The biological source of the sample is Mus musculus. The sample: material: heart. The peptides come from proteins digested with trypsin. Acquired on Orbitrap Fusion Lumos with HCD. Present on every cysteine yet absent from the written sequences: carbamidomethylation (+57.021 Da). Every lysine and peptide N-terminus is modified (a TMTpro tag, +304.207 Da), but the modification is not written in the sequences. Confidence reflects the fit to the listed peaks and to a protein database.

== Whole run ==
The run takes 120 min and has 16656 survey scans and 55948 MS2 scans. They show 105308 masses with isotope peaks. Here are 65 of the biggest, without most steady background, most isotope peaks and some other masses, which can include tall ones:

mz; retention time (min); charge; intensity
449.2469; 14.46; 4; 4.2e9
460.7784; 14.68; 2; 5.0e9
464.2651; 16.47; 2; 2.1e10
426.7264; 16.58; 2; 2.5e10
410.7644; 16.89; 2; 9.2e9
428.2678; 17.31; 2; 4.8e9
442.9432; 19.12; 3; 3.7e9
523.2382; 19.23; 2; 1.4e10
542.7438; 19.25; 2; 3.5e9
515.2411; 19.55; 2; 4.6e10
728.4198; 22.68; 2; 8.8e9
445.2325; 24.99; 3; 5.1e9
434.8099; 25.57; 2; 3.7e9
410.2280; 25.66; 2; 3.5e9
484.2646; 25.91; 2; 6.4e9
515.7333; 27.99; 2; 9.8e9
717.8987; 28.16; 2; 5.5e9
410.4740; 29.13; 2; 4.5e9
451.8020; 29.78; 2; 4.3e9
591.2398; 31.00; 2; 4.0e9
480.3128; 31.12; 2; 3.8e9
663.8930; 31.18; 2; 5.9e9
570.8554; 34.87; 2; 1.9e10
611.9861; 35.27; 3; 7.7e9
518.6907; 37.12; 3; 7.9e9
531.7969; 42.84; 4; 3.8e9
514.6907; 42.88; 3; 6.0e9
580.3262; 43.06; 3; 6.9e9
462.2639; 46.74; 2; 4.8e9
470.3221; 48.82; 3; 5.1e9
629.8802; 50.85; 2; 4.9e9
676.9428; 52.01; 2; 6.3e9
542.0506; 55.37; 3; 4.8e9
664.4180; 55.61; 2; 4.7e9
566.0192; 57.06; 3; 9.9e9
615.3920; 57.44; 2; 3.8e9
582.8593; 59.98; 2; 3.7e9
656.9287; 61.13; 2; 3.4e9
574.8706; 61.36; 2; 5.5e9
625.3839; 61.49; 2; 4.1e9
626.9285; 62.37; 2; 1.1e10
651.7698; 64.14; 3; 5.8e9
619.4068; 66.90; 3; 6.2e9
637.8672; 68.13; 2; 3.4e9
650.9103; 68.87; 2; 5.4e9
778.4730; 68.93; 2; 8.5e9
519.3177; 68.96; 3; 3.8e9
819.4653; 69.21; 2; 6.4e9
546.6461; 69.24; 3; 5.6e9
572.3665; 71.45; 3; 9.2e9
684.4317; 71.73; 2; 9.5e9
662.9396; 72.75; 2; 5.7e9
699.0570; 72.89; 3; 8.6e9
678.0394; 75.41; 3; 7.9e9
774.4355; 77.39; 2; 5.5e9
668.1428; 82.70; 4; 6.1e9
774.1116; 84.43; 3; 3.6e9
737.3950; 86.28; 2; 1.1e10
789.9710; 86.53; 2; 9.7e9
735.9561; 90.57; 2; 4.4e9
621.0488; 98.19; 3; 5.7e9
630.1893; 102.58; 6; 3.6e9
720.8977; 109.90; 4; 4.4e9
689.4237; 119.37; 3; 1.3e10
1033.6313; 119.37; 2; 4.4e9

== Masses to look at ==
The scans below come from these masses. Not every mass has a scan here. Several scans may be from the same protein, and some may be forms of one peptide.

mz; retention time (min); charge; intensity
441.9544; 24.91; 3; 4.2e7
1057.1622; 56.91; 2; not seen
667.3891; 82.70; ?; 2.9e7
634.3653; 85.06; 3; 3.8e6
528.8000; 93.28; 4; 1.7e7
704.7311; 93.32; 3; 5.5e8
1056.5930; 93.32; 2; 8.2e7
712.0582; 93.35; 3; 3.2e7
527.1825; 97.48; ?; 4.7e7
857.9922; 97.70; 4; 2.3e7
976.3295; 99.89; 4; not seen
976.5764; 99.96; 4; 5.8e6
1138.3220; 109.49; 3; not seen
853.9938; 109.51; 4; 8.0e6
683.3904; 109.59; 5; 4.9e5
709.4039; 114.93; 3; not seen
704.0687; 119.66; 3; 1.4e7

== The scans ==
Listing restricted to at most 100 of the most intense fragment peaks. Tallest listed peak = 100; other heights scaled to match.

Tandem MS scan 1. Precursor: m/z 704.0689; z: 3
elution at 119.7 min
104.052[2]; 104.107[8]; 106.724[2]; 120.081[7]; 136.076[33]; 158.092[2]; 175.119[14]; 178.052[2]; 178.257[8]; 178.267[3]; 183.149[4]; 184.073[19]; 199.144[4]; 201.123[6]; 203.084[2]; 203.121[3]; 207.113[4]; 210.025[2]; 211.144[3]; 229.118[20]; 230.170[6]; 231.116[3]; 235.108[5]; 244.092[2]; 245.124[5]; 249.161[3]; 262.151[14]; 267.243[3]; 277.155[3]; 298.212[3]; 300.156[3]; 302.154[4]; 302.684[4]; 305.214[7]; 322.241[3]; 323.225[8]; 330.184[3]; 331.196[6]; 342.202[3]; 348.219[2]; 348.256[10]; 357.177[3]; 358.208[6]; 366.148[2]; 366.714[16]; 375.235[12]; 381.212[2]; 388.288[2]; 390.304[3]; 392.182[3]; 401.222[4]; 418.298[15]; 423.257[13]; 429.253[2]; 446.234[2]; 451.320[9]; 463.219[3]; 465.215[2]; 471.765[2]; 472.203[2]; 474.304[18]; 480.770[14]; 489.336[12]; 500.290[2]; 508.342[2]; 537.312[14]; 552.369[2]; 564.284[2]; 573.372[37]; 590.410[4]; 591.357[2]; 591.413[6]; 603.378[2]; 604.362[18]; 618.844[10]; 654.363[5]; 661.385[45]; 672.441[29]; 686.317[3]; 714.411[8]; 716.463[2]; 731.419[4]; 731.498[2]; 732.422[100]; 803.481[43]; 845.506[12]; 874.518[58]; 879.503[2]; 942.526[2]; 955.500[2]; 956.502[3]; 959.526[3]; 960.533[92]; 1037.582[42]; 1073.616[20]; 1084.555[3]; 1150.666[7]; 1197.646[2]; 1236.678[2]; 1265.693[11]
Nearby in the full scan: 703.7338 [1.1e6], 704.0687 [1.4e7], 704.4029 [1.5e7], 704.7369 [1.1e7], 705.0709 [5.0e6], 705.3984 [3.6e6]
Sequence: LADGAIDLYAMVVVLSR, high, 99%
Fragment assignments: [(104.052, "imm. M"), (136.076, "imm. Y"), (158.092, "y1-NH3"), (175.119, "y1"), (199.144, "internal VV"), (201.123, "internal LS"), (203.084, "internal AM"), (203.121, "internal MV-CO"), (207.113, "internal YA-CO"), (229.118, "internal ID"), (231.116, "internal MV"), (235.108, "internal YA"), (244.092, "internal ADG"), (245.124, "y2-NH3"), (249.161, "internal LY-CO"), (262.151, "y2"), (277.155, "internal LY"), (298.212, "internal VVV"), (300.156, "internal AID"), (302.154, "internal AMV"), (305.214, "whole tag"), (330.184, "internal MVV"), (342.202, "internal IDL"), (357.177, "internal DGAI"), (358.208, "y3-NH3"), (366.148, "internal YAM"), (375.235, "y3"), (390.304, "a1"), (392.182, "internal DLY"), (401.222, "internal AMVV"), (418.298, "b1"), (429.253, "y8-NH3++"), (463.219, "internal DLYA"), (465.215, "internal YAMV"), (474.304, "y4"), (489.336, "b2"), (573.372, "y5"), (604.362, "b3"), (661.385, "b4"), (672.441, "y6"), (714.411, "b5-H2O"), (732.422, "b5"), (803.481, "y7"), (845.506, "b6"), (874.518, "y8"), (942.526, "b7-H2O"), (960.533, "b7"), (1037.582, "y9"), (1073.616, "b8"), (1150.666, "y10"), (1236.678, "b9"), (1265.693, "y11")]

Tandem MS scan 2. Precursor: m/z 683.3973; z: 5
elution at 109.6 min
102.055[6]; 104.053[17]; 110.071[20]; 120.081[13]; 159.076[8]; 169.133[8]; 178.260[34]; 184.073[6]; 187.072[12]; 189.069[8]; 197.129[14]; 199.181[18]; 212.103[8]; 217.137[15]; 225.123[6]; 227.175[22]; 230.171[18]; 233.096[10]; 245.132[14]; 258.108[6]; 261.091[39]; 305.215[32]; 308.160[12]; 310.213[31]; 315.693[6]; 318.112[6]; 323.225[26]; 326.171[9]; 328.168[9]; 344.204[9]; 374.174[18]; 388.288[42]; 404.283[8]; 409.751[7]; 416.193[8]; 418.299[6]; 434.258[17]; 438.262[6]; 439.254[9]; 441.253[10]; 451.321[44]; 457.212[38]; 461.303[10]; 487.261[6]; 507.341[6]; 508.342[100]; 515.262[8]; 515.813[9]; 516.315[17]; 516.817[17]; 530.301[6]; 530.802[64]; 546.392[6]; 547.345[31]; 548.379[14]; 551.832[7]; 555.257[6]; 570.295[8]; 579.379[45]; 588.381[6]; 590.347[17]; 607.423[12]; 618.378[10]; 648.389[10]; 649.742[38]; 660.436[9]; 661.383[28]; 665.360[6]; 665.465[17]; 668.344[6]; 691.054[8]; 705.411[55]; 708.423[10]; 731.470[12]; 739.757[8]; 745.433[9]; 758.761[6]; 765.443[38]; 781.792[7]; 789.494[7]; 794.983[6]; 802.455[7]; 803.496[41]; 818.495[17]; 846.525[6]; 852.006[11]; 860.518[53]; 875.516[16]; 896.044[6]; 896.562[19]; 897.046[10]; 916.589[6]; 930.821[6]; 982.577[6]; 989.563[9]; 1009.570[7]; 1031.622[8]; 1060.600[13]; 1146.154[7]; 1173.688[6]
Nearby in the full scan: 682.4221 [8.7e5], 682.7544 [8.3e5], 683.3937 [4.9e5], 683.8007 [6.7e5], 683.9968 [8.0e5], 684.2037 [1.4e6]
Sequence: ELTGLGNALKNPFGNVGLLMGEAGK, high, 99%
Fragment assignments: [(102.055, "imm. E"), (104.053, "imm. M"), (120.081, "imm. F"), (258.108, "internal GEA"), (305.215, "whole tag"), (318.112, "internal MGE"), (416.193, "internal NPFG"), (434.258, "b1"), (451.321, "y1"), (508.342, "y2"), (515.262, "internal PFGNV"), (547.345, "b2"), (579.379, "y3"), (648.389, "b3"), (660.436, "internal LKN"), (705.411, "b4"), (708.423, "y4"), (731.470, "internal NALK"), (765.443, "y5"), (794.983, "b10-NH3++"), (803.496, "b10++"), (818.495, "b5"), (852.006, "b11-NH3++"), (860.518, "b11++"), (875.516, "b6"), (982.577, "b13++"), (989.563, "b7"), (1009.570, "y7"), (1060.600, "b8"), (1146.154, "b17++"), (1173.688, "b9")]

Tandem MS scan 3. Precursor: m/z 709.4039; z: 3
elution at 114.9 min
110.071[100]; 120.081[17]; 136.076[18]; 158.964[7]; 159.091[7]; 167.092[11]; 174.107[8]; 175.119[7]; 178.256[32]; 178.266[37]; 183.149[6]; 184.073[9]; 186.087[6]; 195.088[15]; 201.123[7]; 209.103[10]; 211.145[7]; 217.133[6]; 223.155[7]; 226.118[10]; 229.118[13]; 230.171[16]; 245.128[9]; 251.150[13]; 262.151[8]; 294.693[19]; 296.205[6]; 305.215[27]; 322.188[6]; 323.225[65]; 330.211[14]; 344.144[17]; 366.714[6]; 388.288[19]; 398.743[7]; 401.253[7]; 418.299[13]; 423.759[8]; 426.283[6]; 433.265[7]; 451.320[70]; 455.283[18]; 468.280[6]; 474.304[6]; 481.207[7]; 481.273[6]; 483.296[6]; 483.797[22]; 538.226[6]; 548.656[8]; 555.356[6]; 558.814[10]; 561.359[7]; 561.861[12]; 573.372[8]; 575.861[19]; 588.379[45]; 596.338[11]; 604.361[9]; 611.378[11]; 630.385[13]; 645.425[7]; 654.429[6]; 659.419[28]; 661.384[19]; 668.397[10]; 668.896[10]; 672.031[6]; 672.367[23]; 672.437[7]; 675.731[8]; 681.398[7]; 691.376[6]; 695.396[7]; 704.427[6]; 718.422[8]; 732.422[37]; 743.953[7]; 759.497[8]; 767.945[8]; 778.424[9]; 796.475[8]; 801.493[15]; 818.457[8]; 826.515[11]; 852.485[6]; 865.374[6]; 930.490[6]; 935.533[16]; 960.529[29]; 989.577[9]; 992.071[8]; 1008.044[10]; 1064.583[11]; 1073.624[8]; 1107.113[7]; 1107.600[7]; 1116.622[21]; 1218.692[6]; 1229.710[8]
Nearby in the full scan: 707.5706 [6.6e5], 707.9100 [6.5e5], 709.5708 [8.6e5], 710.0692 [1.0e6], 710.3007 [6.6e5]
Against scan 1, the neutral mass is about 16.01 Da heavier. Recurring here: scan 1's b5, b7, b8, y1, y2, y4, y5 and y6.
Sequence: LADGAIDLYAM[Oxidation]VVVLSR, fairly high, 90%
Fragment assignments: [(136.076, "imm. Y"), (175.119, "y1"), (245.128, "y2-NH3"), (262.151, "y2"), (305.215, "whole tag"), (418.299, "b1"), (474.304, "y4"), (555.356, "y5-H2O"), (573.372, "y5"), (604.361, "b3"), (654.429, "y6-H2O"), (661.384, "b4"), (672.437, "y6"), (704.427, "a5"), (732.422, "b5"), (826.515, "y8-CH4SO"), (960.529, "b7"), (989.577, "y9-CH4SO"), (1073.624, "b8")]

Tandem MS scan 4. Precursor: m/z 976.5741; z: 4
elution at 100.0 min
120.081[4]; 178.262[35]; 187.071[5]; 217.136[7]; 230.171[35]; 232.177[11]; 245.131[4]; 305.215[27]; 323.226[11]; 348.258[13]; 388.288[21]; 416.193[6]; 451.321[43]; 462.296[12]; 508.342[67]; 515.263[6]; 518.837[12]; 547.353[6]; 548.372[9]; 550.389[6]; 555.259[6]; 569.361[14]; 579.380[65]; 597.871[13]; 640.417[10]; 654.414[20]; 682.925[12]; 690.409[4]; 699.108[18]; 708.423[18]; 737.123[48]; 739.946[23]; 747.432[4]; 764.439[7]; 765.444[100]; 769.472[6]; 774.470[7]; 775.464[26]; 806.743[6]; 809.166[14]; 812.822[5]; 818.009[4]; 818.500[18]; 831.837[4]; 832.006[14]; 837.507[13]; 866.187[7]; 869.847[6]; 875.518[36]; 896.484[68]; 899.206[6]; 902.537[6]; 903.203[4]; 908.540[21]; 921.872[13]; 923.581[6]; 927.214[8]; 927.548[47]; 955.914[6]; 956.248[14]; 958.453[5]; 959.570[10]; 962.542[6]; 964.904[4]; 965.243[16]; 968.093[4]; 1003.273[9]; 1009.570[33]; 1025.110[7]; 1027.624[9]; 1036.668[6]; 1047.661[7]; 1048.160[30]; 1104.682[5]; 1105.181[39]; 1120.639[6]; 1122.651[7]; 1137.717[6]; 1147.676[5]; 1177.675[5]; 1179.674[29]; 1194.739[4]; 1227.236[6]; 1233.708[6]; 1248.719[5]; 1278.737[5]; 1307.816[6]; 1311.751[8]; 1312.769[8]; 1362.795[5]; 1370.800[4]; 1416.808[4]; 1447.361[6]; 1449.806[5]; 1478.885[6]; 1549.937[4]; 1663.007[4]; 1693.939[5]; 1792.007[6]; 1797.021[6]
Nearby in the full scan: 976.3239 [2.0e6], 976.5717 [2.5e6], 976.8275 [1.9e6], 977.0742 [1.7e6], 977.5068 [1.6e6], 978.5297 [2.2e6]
Sequence: GKELTGLGNALKNPFGNVGLLMGEAGK picked at isotope +1, high, 99%
Fragment assignments: [(120.081, "imm. F"), (187.071, "internal GE"), (217.136, "internal PF-CO"), (245.131, "internal PF"), (305.215, "whole tag"), (416.193, "internal NPFG"), (451.321, "y1"), (462.296, "b3++"), (508.342, "y2"), (515.263, "internal PFGNV"), (518.837, "b4++"), (547.353, "internal KN"), (569.361, "b5++"), (579.380, "y3"), (597.871, "b6++"), (654.414, "b7++"), (682.925, "b8++"), (690.409, "y4-H2O"), (699.108, "b12+++"), (708.423, "y4"), (737.123, "b13+++"), (739.946, "b9++"), (747.432, "y16+++"), (765.444, "y5"), (769.472, "b14+++"), (775.464, "b10++"), (818.500, "b15+++"), (832.006, "b11++"), (837.507, "b16+++"), (875.518, "b17+++"), (896.484, "y6"), (908.540, "b18+++"), (923.581, "b3"), (927.548, "b19+++"), (965.243, "b20+++"), (1009.570, "y7"), (1036.668, "b4"), (1048.160, "b12++"), (1105.181, "b13++"), (1120.639, "y16++"), (1122.651, "y8"), (1137.717, "b5"), (1179.674, "y9"), (1194.739, "b6"), (1227.236, "b15++"), (1278.737, "y10"), (1307.816, "b7"), (1312.769, "b17++"), (1447.361, "b20++"), (1449.806, "y12"), (1478.885, "b9"), (1663.007, "b11"), (1693.939, "y14")]

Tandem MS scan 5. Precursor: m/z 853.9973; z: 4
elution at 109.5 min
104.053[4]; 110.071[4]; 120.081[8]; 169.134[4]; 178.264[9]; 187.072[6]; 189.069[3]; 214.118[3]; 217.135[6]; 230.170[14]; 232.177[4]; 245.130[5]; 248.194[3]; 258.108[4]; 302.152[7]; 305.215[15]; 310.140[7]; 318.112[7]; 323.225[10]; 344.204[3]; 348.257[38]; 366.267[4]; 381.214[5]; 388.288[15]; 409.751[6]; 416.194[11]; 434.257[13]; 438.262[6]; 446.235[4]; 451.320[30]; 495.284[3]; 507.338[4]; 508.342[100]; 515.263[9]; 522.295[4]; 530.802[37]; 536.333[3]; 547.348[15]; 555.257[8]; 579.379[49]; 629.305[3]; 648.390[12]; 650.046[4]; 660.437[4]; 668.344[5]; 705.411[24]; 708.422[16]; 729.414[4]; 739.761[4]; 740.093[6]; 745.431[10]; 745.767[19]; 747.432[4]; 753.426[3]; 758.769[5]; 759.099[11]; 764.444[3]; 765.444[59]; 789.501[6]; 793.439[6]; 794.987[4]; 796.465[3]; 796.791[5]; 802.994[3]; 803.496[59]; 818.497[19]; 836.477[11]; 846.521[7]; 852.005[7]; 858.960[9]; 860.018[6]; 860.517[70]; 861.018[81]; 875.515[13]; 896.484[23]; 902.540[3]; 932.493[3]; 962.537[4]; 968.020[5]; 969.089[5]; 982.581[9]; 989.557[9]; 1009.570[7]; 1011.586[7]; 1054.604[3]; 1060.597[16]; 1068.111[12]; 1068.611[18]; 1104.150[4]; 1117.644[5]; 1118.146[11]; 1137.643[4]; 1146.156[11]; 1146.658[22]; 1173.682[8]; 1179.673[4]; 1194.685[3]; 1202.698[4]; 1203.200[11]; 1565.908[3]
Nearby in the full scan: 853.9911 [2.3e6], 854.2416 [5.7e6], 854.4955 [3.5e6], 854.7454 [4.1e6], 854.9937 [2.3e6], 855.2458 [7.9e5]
Same neutral mass as scan 2, at another charge and at about the same time. The peaks in common include that scan's b13++, b17++, y1, y2, y3, y4, y5 and y7.
Sequence: ELTGLGNALKNPFGNVGLLMGEAGK, fairly high, 90%
Fragment assignments: [(104.053, "imm. M"), (120.081, "imm. F"), (187.072, "internal GE"), (189.069, "internal MG"), (214.118, "internal NV"), (217.135, "internal PF-CO"), (245.130, "internal PF"), (258.108, "internal GEA"), (302.152, "internal PFG"), (305.215, "whole tag"), (318.112, "internal MGE"), (416.194, "internal NPFG"), (434.257, "b1"), (451.320, "y1"), (508.342, "y2"), (515.263, "internal PFGNV"), (547.348, "b2"), (579.379, "y3"), (648.390, "b3"), (660.437, "internal LKN"), (705.411, "b4"), (708.422, "y4"), (747.432, "y16+++"), (765.444, "y5"), (794.987, "b10-NH3++"), (803.496, "b10++"), (818.497, "b5"), (852.005, "b11-NH3++"), (860.517, "b11++"), (861.018, "b11++ M+1"), (875.515, "b6"), (896.484, "y6"), (982.581, "b13++"), (989.557, "b7"), (1009.570, "y7"), (1060.597, "b8"), (1068.111, "b15++"), (1068.611, "b15++ M+1"), (1117.644, "b16++"), (1118.146, "b16++ M+1"), (1137.643, "b17-NH3++"), (1146.156, "b17++"), (1146.658, "b17++ M+1"), (1173.682, "b9"), (1179.673, "y9"), (1202.698, "b18++")]

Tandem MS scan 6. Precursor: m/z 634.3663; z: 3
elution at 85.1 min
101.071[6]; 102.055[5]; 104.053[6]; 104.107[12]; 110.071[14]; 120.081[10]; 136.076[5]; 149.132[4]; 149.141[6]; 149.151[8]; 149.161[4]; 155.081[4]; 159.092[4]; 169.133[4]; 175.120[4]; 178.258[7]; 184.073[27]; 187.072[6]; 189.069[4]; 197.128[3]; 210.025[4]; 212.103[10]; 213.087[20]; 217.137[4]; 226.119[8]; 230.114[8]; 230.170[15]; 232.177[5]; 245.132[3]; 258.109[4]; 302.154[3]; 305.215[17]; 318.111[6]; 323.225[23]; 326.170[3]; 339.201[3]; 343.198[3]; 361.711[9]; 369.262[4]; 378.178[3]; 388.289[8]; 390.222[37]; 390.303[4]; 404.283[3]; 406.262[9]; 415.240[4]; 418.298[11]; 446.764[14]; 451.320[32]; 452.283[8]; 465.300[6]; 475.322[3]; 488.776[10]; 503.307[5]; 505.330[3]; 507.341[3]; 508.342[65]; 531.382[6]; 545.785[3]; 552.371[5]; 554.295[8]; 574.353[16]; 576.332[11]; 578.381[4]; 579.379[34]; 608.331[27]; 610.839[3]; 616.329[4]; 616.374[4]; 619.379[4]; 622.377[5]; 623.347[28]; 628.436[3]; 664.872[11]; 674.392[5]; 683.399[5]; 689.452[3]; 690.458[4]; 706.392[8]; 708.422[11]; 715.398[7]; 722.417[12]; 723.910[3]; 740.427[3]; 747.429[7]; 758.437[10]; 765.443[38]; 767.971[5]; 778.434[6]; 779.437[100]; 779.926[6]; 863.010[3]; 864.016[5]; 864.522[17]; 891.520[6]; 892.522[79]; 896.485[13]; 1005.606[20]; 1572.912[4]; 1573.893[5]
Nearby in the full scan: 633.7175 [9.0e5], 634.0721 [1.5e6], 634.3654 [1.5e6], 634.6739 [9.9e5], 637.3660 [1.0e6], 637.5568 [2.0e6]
Relative to scan 2, the neutral mass is about 1511.87 Da lighter. The peaks in common include that scan's y1, y2, y3, y4 and y5.
Sequence: FGNVGLLMGEAGK, high, 99%
Fragment assignments: [(102.055, "imm. E"), (104.053, "imm. M"), (120.081, "imm. F"), (187.072, "internal GE"), (189.069, "internal MG"), (217.137, "internal LM-CO"), (245.132, "internal LM"), (258.109, "internal GEA"), (302.154, "internal LMG"), (305.215, "whole tag"), (318.111, "internal MGE"), (415.240, "internal GLLM"), (451.320, "y1"), (452.283, "b1"), (508.342, "y2"), (579.379, "y3"), (623.347, "b3"), (708.422, "y4"), (722.417, "b4"), (747.429, "y5-H2O"), (765.443, "y5"), (779.437, "b5"), (864.522, "a6"), (892.522, "b6"), (896.485, "y6"), (1005.606, "b7")]

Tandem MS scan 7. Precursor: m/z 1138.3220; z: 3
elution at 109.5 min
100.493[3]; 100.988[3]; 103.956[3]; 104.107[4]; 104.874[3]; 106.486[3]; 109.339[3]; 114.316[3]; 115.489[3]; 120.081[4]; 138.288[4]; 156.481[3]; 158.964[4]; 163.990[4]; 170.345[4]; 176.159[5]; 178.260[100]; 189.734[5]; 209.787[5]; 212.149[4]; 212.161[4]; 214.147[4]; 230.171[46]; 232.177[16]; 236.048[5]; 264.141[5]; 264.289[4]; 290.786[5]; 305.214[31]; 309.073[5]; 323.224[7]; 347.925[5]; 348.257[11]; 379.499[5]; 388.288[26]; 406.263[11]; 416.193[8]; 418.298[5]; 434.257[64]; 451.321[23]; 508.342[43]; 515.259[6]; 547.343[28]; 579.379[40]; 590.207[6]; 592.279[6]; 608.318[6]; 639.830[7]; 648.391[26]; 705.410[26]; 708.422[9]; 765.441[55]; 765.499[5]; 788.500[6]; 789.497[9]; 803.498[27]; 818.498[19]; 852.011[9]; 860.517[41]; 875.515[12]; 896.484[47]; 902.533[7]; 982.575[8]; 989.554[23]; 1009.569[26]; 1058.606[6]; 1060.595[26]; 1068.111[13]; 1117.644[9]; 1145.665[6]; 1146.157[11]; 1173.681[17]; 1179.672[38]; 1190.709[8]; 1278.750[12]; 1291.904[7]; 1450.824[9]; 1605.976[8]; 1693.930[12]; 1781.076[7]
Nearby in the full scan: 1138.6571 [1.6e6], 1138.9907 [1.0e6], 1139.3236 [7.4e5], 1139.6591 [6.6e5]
The same neutral mass as scan 2, in a different charge state and at about the same time. Shared peaks include scan 2's b13++, b17++, y1, y2, y3, y4, y5 and y7.
Sequence: ELTGLGNALKNPFGNVGLLMGEAGK, high, 99%
Fragment assignments: [(120.081, "imm. F"), (305.214, "whole tag"), (406.263, "a1"), (416.193, "internal NPFG"), (434.257, "b1"), (451.321, "y1"), (508.342, "y2"), (515.259, "internal PFGNV"), (547.343, "b2"), (579.379, "y3"), (648.391, "b3"), (705.410, "b4"), (708.422, "y4"), (765.441, "y5"), (803.498, "b10++"), (818.498, "b5"), (852.011, "b11-NH3++"), (860.517, "b11++"), (875.515, "b6"), (896.484, "y6"), (982.575, "b13++"), (989.554, "b7"), (1009.569, "y7"), (1060.595, "b8"), (1068.111, "b15++"), (1117.644, "b16++"), (1146.157, "b17++"), (1173.681, "b9"), (1179.672, "y9"), (1278.750, "y10"), (1605.976, "b10"), (1693.930, "y14")]

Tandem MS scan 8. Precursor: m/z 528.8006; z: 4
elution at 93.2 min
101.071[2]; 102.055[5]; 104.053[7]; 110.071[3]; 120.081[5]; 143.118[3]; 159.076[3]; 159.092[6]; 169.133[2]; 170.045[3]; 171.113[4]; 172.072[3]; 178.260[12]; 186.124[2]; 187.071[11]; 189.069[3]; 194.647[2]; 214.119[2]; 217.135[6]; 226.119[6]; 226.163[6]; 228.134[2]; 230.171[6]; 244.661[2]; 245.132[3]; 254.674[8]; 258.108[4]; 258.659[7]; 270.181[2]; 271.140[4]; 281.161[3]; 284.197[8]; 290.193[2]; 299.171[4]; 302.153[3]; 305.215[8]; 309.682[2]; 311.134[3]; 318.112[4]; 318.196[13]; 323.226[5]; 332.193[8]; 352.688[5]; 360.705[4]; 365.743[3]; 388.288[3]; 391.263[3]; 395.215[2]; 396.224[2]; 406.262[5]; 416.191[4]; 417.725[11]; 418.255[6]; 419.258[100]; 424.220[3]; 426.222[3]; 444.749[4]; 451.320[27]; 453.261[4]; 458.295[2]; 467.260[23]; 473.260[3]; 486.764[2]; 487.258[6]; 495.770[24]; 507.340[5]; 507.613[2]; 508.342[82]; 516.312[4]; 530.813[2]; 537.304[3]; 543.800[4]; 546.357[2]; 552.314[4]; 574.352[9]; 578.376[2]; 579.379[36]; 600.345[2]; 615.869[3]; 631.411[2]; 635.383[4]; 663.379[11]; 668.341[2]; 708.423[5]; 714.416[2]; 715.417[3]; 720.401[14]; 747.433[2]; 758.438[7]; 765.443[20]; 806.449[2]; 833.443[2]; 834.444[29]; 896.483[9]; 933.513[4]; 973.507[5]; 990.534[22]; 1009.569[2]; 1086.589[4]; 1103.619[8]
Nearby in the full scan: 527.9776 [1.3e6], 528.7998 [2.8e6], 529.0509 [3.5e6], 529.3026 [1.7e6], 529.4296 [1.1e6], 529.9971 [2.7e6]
Relative to scan 6, this peptide measures about 211.10 Da heavier. Shared peaks include that scan's y1, y2, y3, y4, y5 and y6. Moved by the same mass: scan 6's b1 to 663.379 (b3 here), b3 to 834.444 (b5 here), b4 to 933.513 (b6 here), b5 to 990.534 (b7 here), b6 to 1103.619 (b8 here).
Sequence: NPFGNVGLLMGEAGK, high, 99%
Fragment assignments: [(102.055, "imm. E"), (104.053, "imm. M"), (120.081, "imm. F"), (143.118, "internal GL-CO"), (159.076, "internal GE-CO"), (171.113, "internal GL"), (172.072, "internal GN"), (186.124, "internal NV-CO"), (187.071, "internal GE"), (189.069, "internal MG"), (214.119, "internal NV"), (217.135, "internal LM-CO"), (226.163, "y1++"), (245.132, "internal LM"), (254.674, "y2++"), (258.108, "internal GEA"), (270.181, "internal VGL"), (271.140, "internal GNV"), (284.197, "internal GLL"), (290.193, "y3++"), (302.153, "internal LMG"), (305.215, "whole tag"), (318.112, "internal MGE"), (391.263, "a1"), (416.191, "internal PFGN"), (419.258, "b1"), (451.320, "y1"), (508.342, "y2"), (516.312, "b2"), (579.379, "y3"), (635.383, "a3"), (663.379, "b3"), (708.423, "y4"), (720.401, "b4"), (747.433, "y5-H2O"), (765.443, "y5"), (806.449, "a5"), (834.444, "b5"), (896.483, "y6"), (933.513, "b6"), (973.507, "b7-NH3"), (990.534, "b7"), (1009.569, "y7"), (1086.589, "b8-NH3"), (1103.619, "b8")]

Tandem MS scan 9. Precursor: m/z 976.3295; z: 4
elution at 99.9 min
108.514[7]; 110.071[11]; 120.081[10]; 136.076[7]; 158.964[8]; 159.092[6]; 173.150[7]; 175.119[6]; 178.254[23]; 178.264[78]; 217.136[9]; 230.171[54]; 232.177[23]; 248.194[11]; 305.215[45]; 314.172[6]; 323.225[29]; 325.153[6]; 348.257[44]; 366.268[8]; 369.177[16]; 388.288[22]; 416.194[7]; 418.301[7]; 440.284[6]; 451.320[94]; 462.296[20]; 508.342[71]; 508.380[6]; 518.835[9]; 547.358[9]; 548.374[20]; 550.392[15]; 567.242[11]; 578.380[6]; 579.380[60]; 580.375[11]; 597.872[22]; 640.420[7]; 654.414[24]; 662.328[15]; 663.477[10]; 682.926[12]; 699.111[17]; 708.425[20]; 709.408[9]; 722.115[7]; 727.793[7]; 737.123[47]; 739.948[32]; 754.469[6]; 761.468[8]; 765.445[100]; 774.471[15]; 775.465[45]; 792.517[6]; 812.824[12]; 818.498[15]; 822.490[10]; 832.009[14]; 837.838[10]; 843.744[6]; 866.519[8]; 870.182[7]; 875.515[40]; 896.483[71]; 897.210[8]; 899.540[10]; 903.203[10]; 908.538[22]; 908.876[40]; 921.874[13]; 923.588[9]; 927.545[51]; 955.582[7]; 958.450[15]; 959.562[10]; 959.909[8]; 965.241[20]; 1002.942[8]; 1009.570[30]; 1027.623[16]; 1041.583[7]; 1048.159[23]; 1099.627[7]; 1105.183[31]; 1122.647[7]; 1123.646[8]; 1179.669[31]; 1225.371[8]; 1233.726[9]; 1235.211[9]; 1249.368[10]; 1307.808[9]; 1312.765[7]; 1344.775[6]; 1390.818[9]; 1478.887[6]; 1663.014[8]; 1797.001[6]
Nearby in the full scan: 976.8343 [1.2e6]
Relative to scan 5, this peptide measures about 489.33 Da heavier. Recurring here: scan 5's y1, y2, y3, y4, y5, y6, y7 and y9. Moved by the same mass, divided by the ion's charge: scan 5's b1 to 923.588 (b3 here), b5 to 1307.808 (b7 here), b7 to 1478.887 (b9 here), b9 to 1663.014 (b11 here), b10++ to 1048.159 (b12++ here).
Sequence: GKELTGLGNALKNPFGNVGLLMGEAGK, fairly high, 90%
Fragment assignments: [(120.081, "imm. F"), (305.215, "whole tag"), (416.194, "internal NPFG"), (451.320, "y1"), (462.296, "b3++"), (508.342, "y2"), (518.835, "b4++"), (579.380, "y3"), (597.872, "b6++"), (654.414, "b7++"), (682.926, "b8++"), (699.111, "b12+++"), (708.425, "y4"), (737.123, "b13+++"), (739.948, "b9++"), (765.445, "y5"), (775.465, "b10++"), (818.498, "b15+++"), (832.009, "b11++"), (875.515, "b17+++"), (896.483, "y6"), (908.538, "b18+++"), (908.876, "b18+++ M+1"), (923.588, "b3"), (927.545, "b19+++"), (965.241, "b20+++"), (1002.942, "b21+++"), (1009.570, "y7"), (1048.159, "b12++"), (1105.183, "b13++"), (1122.647, "y8"), (1123.646, "y8 M+1"), (1179.669, "y9"), (1307.808, "b7"), (1312.765, "b17++"), (1390.818, "b19++"), (1478.887, "b9"), (1663.014, "b11")]

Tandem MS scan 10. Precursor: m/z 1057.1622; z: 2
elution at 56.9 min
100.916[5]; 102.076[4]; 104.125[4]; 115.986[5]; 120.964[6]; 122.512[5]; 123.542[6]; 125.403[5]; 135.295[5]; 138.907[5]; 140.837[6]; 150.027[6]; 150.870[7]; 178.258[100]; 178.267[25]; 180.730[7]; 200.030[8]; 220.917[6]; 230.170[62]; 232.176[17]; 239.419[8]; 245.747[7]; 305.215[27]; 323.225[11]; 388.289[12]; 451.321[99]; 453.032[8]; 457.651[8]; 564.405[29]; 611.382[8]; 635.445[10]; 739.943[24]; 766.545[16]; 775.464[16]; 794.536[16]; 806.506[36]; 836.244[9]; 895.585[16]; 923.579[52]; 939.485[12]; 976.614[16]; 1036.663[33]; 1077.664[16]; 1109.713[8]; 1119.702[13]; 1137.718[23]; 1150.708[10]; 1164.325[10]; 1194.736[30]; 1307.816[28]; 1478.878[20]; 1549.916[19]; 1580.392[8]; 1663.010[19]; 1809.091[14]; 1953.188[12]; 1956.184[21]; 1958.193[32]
Relative to scan 9, this peptide measures about 1788.98 Da lighter. Recurring here: scan 9's b3, b7, b9, b9++, b10++, b11 and y1.
Sequence: GKELTGLGNALK, high, 99%
Fragment assignments: [(305.215, "whole tag"), (451.321, "y1"), (564.405, "y2"), (635.445, "y3"), (739.943, "b9++"), (766.545, "a2"), (775.464, "b10++"), (794.536, "b2"), (806.506, "y5"), (895.585, "a3"), (923.579, "b3"), (976.614, "y7"), (1036.663, "b4"), (1077.664, "y8"), (1109.713, "a5"), (1119.702, "b5-H2O"), (1137.718, "b5"), (1194.736, "b6"), (1307.816, "b7"), (1478.878, "b9"), (1549.916, "b10"), (1663.010, "b11")]

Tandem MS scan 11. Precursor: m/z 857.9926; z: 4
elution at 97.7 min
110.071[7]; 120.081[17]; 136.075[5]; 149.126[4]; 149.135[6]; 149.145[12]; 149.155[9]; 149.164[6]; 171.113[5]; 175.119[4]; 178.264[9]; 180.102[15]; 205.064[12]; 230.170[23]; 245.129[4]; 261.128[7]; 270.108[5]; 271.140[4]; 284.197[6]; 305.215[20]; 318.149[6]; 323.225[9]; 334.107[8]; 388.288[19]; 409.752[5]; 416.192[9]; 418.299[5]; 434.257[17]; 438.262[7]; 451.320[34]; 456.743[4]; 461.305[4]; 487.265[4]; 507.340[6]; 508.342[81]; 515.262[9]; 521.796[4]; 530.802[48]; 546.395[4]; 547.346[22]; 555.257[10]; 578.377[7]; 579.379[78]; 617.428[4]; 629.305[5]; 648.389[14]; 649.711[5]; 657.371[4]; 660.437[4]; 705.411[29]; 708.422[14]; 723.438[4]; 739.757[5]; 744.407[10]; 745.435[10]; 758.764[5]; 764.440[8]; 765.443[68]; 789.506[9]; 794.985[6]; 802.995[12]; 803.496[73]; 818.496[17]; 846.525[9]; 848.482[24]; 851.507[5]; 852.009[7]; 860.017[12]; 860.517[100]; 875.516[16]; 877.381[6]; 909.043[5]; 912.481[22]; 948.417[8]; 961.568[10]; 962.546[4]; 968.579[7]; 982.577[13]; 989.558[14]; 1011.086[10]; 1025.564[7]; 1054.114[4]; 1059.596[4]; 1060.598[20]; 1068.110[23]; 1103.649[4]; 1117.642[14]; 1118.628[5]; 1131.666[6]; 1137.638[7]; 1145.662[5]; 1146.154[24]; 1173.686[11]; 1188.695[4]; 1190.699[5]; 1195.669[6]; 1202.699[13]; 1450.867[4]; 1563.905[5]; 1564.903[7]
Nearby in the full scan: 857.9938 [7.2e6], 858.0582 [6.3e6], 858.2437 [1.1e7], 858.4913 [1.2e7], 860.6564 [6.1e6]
Compared with scan 5, this peptide measures about 15.98 Da heavier. Recurring here: scan 5's b16++, b17++, b18++, y1, y2, y3, y4 and y5. Shifted by that mass: that scan's y6 to 912.481, y7 to 1025.564, y9 to 1195.669.
Sequence: ELTGLGNALKNPFGNVGLLM[Oxidation]GEAGK, high, 99%
Fragment assignments: [(120.081, "imm. F"), (171.113, "internal GL"), (205.064, "internal M[Oxidation]G"), (245.129, "internal PF"), (261.128, "internal LM[Oxidation]"), (271.140, "internal GNV"), (284.197, "internal GLL"), (305.215, "whole tag"), (318.149, "internal LM[Oxidation]G"), (334.107, "internal M[Oxidation]GE"), (416.192, "internal NPFG"), (434.257, "b1"), (451.320, "y1"), (456.743, "y6++"), (508.342, "y2"), (515.262, "internal PFGNV"), (546.395, "internal LK"), (547.346, "b2"), (579.379, "y3"), (617.428, "internal ALK"), (648.389, "b3"), (660.437, "internal LKN"), (705.411, "b4"), (708.422, "y4"), (765.443, "y5"), (794.985, "b10-NH3++"), (803.496, "b10++"), (818.496, "b5"), (848.482, "y6-CH4SO"), (851.507, "b11-H2O++"), (852.009, "b11-NH3++"), (860.517, "b11++"), (875.516, "b6"), (909.043, "b12++"), (912.481, "y6"), (961.568, "a7"), (982.577, "b13++"), (989.558, "b7"), (1011.086, "b14++"), (1025.564, "y7"), (1059.596, "b15-NH3++"), (1060.598, "b8"), (1068.110, "b15++"), (1117.642, "b16++"), (1131.666, "y9-CH4SO"), (1137.638, "b17-NH3++"), (1146.154, "b17++"), (1173.686, "b9"), (1195.669, "y9"), (1202.699, "b18++")]

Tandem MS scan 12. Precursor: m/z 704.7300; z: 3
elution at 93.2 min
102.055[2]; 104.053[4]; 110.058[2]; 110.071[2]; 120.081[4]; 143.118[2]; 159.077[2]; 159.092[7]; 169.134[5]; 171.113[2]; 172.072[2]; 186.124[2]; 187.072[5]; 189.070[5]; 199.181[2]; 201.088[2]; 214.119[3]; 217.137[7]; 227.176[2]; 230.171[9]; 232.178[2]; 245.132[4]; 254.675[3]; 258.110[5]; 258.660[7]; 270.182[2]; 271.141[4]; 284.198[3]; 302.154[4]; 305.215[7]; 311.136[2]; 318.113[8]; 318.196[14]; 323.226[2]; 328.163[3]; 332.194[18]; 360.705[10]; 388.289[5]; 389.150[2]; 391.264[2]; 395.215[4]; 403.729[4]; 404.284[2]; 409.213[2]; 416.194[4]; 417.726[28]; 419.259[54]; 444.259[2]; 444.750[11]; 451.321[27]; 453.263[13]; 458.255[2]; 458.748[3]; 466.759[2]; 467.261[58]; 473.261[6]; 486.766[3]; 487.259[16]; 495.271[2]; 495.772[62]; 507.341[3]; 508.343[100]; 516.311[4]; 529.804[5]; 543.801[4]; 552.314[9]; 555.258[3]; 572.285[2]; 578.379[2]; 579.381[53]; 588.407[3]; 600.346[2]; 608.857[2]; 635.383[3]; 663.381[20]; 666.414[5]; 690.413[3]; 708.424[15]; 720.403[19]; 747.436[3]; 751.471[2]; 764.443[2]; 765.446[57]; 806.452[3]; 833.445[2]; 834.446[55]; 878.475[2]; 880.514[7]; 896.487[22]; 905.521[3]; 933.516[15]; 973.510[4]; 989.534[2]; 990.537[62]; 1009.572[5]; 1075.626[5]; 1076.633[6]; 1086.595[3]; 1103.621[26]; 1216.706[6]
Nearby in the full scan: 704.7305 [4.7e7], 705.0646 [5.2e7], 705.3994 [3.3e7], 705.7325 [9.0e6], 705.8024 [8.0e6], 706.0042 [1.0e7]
Same neutral mass as scan 8, at another charge and at about the same time. Recurring here: scan 8's y1, y2, y2++, y3, y4, y5, y6 and y7.
Sequence: NPFGNVGLLMGEAGK, high, 99%
Fragment assignments: [(102.055, "imm. E"), (104.053, "imm. M"), (120.081, "imm. F"), (143.118, "internal GL-CO"), (159.077, "internal GE-CO"), (171.113, "internal GL"), (172.072, "internal GN"), (186.124, "internal NV-CO"), (187.072, "internal GE"), (189.070, "internal MG"), (199.181, "internal LL-CO"), (201.088, "internal EA"), (214.119, "internal NV"), (217.137, "internal LM-CO"), (227.176, "internal LL"), (245.132, "internal LM"), (254.675, "y2++"), (258.110, "internal GEA"), (270.182, "internal VGL"), (271.141, "internal GNV"), (284.198, "internal GLL"), (302.154, "internal LMG"), (305.215, "whole tag"), (318.113, "internal MGE"), (328.163, "internal GNVG"), (389.150, "internal MGEA"), (391.264, "a1"), (416.194, "internal PFGN"), (419.259, "b1"), (451.321, "y1"), (508.343, "y2"), (516.311, "b2"), (572.285, "internal PFGNVG"), (579.381, "y3"), (635.383, "a3"), (663.381, "b3"), (690.413, "y4-H2O"), (708.424, "y4"), (720.403, "b4"), (747.436, "y5-H2O"), (765.446, "y5"), (806.452, "a5"), (834.446, "b5"), (878.475, "y6-H2O"), (896.487, "y6"), (905.521, "a6"), (933.516, "b6"), (973.510, "b7-NH3"), (990.537, "b7"), (1009.572, "y7"), (1075.626, "a8"), (1076.633, "a8 M+1"), (1086.595, "b8-NH3"), (1103.621, "b8"), (1216.706, "b9")]

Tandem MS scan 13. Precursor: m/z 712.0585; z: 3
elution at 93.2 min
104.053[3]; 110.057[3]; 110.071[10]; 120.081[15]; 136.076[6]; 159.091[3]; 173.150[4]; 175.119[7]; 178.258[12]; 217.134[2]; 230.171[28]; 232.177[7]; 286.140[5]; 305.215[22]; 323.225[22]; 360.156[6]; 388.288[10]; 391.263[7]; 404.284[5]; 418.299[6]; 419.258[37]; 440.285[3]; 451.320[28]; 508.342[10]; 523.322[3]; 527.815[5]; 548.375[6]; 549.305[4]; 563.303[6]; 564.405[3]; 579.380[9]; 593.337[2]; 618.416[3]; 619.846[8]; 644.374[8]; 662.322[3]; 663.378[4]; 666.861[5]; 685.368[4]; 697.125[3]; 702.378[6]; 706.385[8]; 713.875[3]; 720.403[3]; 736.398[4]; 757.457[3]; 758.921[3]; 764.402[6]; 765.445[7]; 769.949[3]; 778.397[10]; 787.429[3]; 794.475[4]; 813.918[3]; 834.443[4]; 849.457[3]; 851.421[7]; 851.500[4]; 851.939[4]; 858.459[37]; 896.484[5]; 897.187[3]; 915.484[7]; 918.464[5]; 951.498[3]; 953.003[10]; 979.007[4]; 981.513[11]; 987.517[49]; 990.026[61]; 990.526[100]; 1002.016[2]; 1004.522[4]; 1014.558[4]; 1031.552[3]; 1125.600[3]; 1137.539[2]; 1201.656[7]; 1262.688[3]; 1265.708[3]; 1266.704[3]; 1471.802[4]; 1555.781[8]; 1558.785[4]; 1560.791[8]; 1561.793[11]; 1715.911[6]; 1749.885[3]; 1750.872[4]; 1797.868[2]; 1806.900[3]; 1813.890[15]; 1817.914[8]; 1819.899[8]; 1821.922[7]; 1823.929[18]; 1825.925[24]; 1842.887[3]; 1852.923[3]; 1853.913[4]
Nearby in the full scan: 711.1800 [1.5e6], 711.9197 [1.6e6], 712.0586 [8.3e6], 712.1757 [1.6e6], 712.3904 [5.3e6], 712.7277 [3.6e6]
Compared with scan 8, the neutral mass is about 21.98 Da heavier. The peaks in common include that scan's b1, b3, b4, b5, b7, y1, y2 and y3. Moved by the same mass: scan 8's y5 to 787.429, y6 to 918.464, y7 to 1031.552.
Sequence: NPFGNVGLLMGEAGK, carrying a sodium ion in place of a proton (+21.982 Da) at an undetermined site, fairly high, 90%
Fragment assignments: [(104.053, "imm. M"), (120.081, "imm. F"), (305.215, "whole tag"), (391.263, "a1"), (419.258, "b1"), (451.320, "y1"), (508.342, "y2"), (579.380, "y3"), (663.378, "b3"), (706.385, "precursor-NH3+++"), (720.403, "b4"), (736.398, "y12++"), (787.429, "y5"), (834.443, "b5"), (849.457, "y14-H2O++"), (858.459, "y14++"), (918.464, "y6"), (990.526, "b7"), (1031.552, "y7"), (1201.656, "y9"), (1471.802, "y12"), (1555.781, "b12"), (1715.911, "y14")]

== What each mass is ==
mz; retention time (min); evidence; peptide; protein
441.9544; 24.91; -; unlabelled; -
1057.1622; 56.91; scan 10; GKELTGLGNALK; Acadvl
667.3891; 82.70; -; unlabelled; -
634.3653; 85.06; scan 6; FGNVGLLMGEAGK; Acadvl
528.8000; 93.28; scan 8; NPFGNVGLLMGEAGK; Acadvl
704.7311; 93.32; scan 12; NPFGNVGLLMGEAGK; Acadvl
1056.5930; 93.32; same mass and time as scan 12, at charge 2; NPFGNVGLLMGEAGK; Acadvl
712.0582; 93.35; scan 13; NPFGNVGLLMGEAGK and a sodium ion in place of a proton (+21.982 Da), position not fixed by the fragments; Acadvl
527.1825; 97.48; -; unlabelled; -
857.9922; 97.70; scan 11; ELTGLGNALKNPFGNVGLLM[Oxidation]GEAGK; Acadvl
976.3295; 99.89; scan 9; GKELTGLGNALKNPFGNVGLLMGEAGK; Acadvl
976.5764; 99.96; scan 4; GKELTGLGNALKNPFGNVGLLMGEAGK picked at isotope +1; Acadvl
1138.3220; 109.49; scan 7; ELTGLGNALKNPFGNVGLLMGEAGK; Acadvl
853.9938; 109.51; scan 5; ELTGLGNALKNPFGNVGLLMGEAGK; Acadvl
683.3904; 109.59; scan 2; ELTGLGNALKNPFGNVGLLMGEAGK; Acadvl
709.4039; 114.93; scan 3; LADGAIDLYAM[Oxidation]VVVLSR; Acadvl
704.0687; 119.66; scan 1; LADGAIDLYAMVVVLSR; Acadvl

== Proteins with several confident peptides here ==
- Scans 1, 2, 3, 4, 5, 6, 7, 8, 9, 10, 11, 12 and 13: 6 peptides of Very long-chain specific acyl-CoA dehydrogenase, mitochondrial (Acadvl, P50544). These scans cover residues 482-508 and 569-585 of its 656 residues.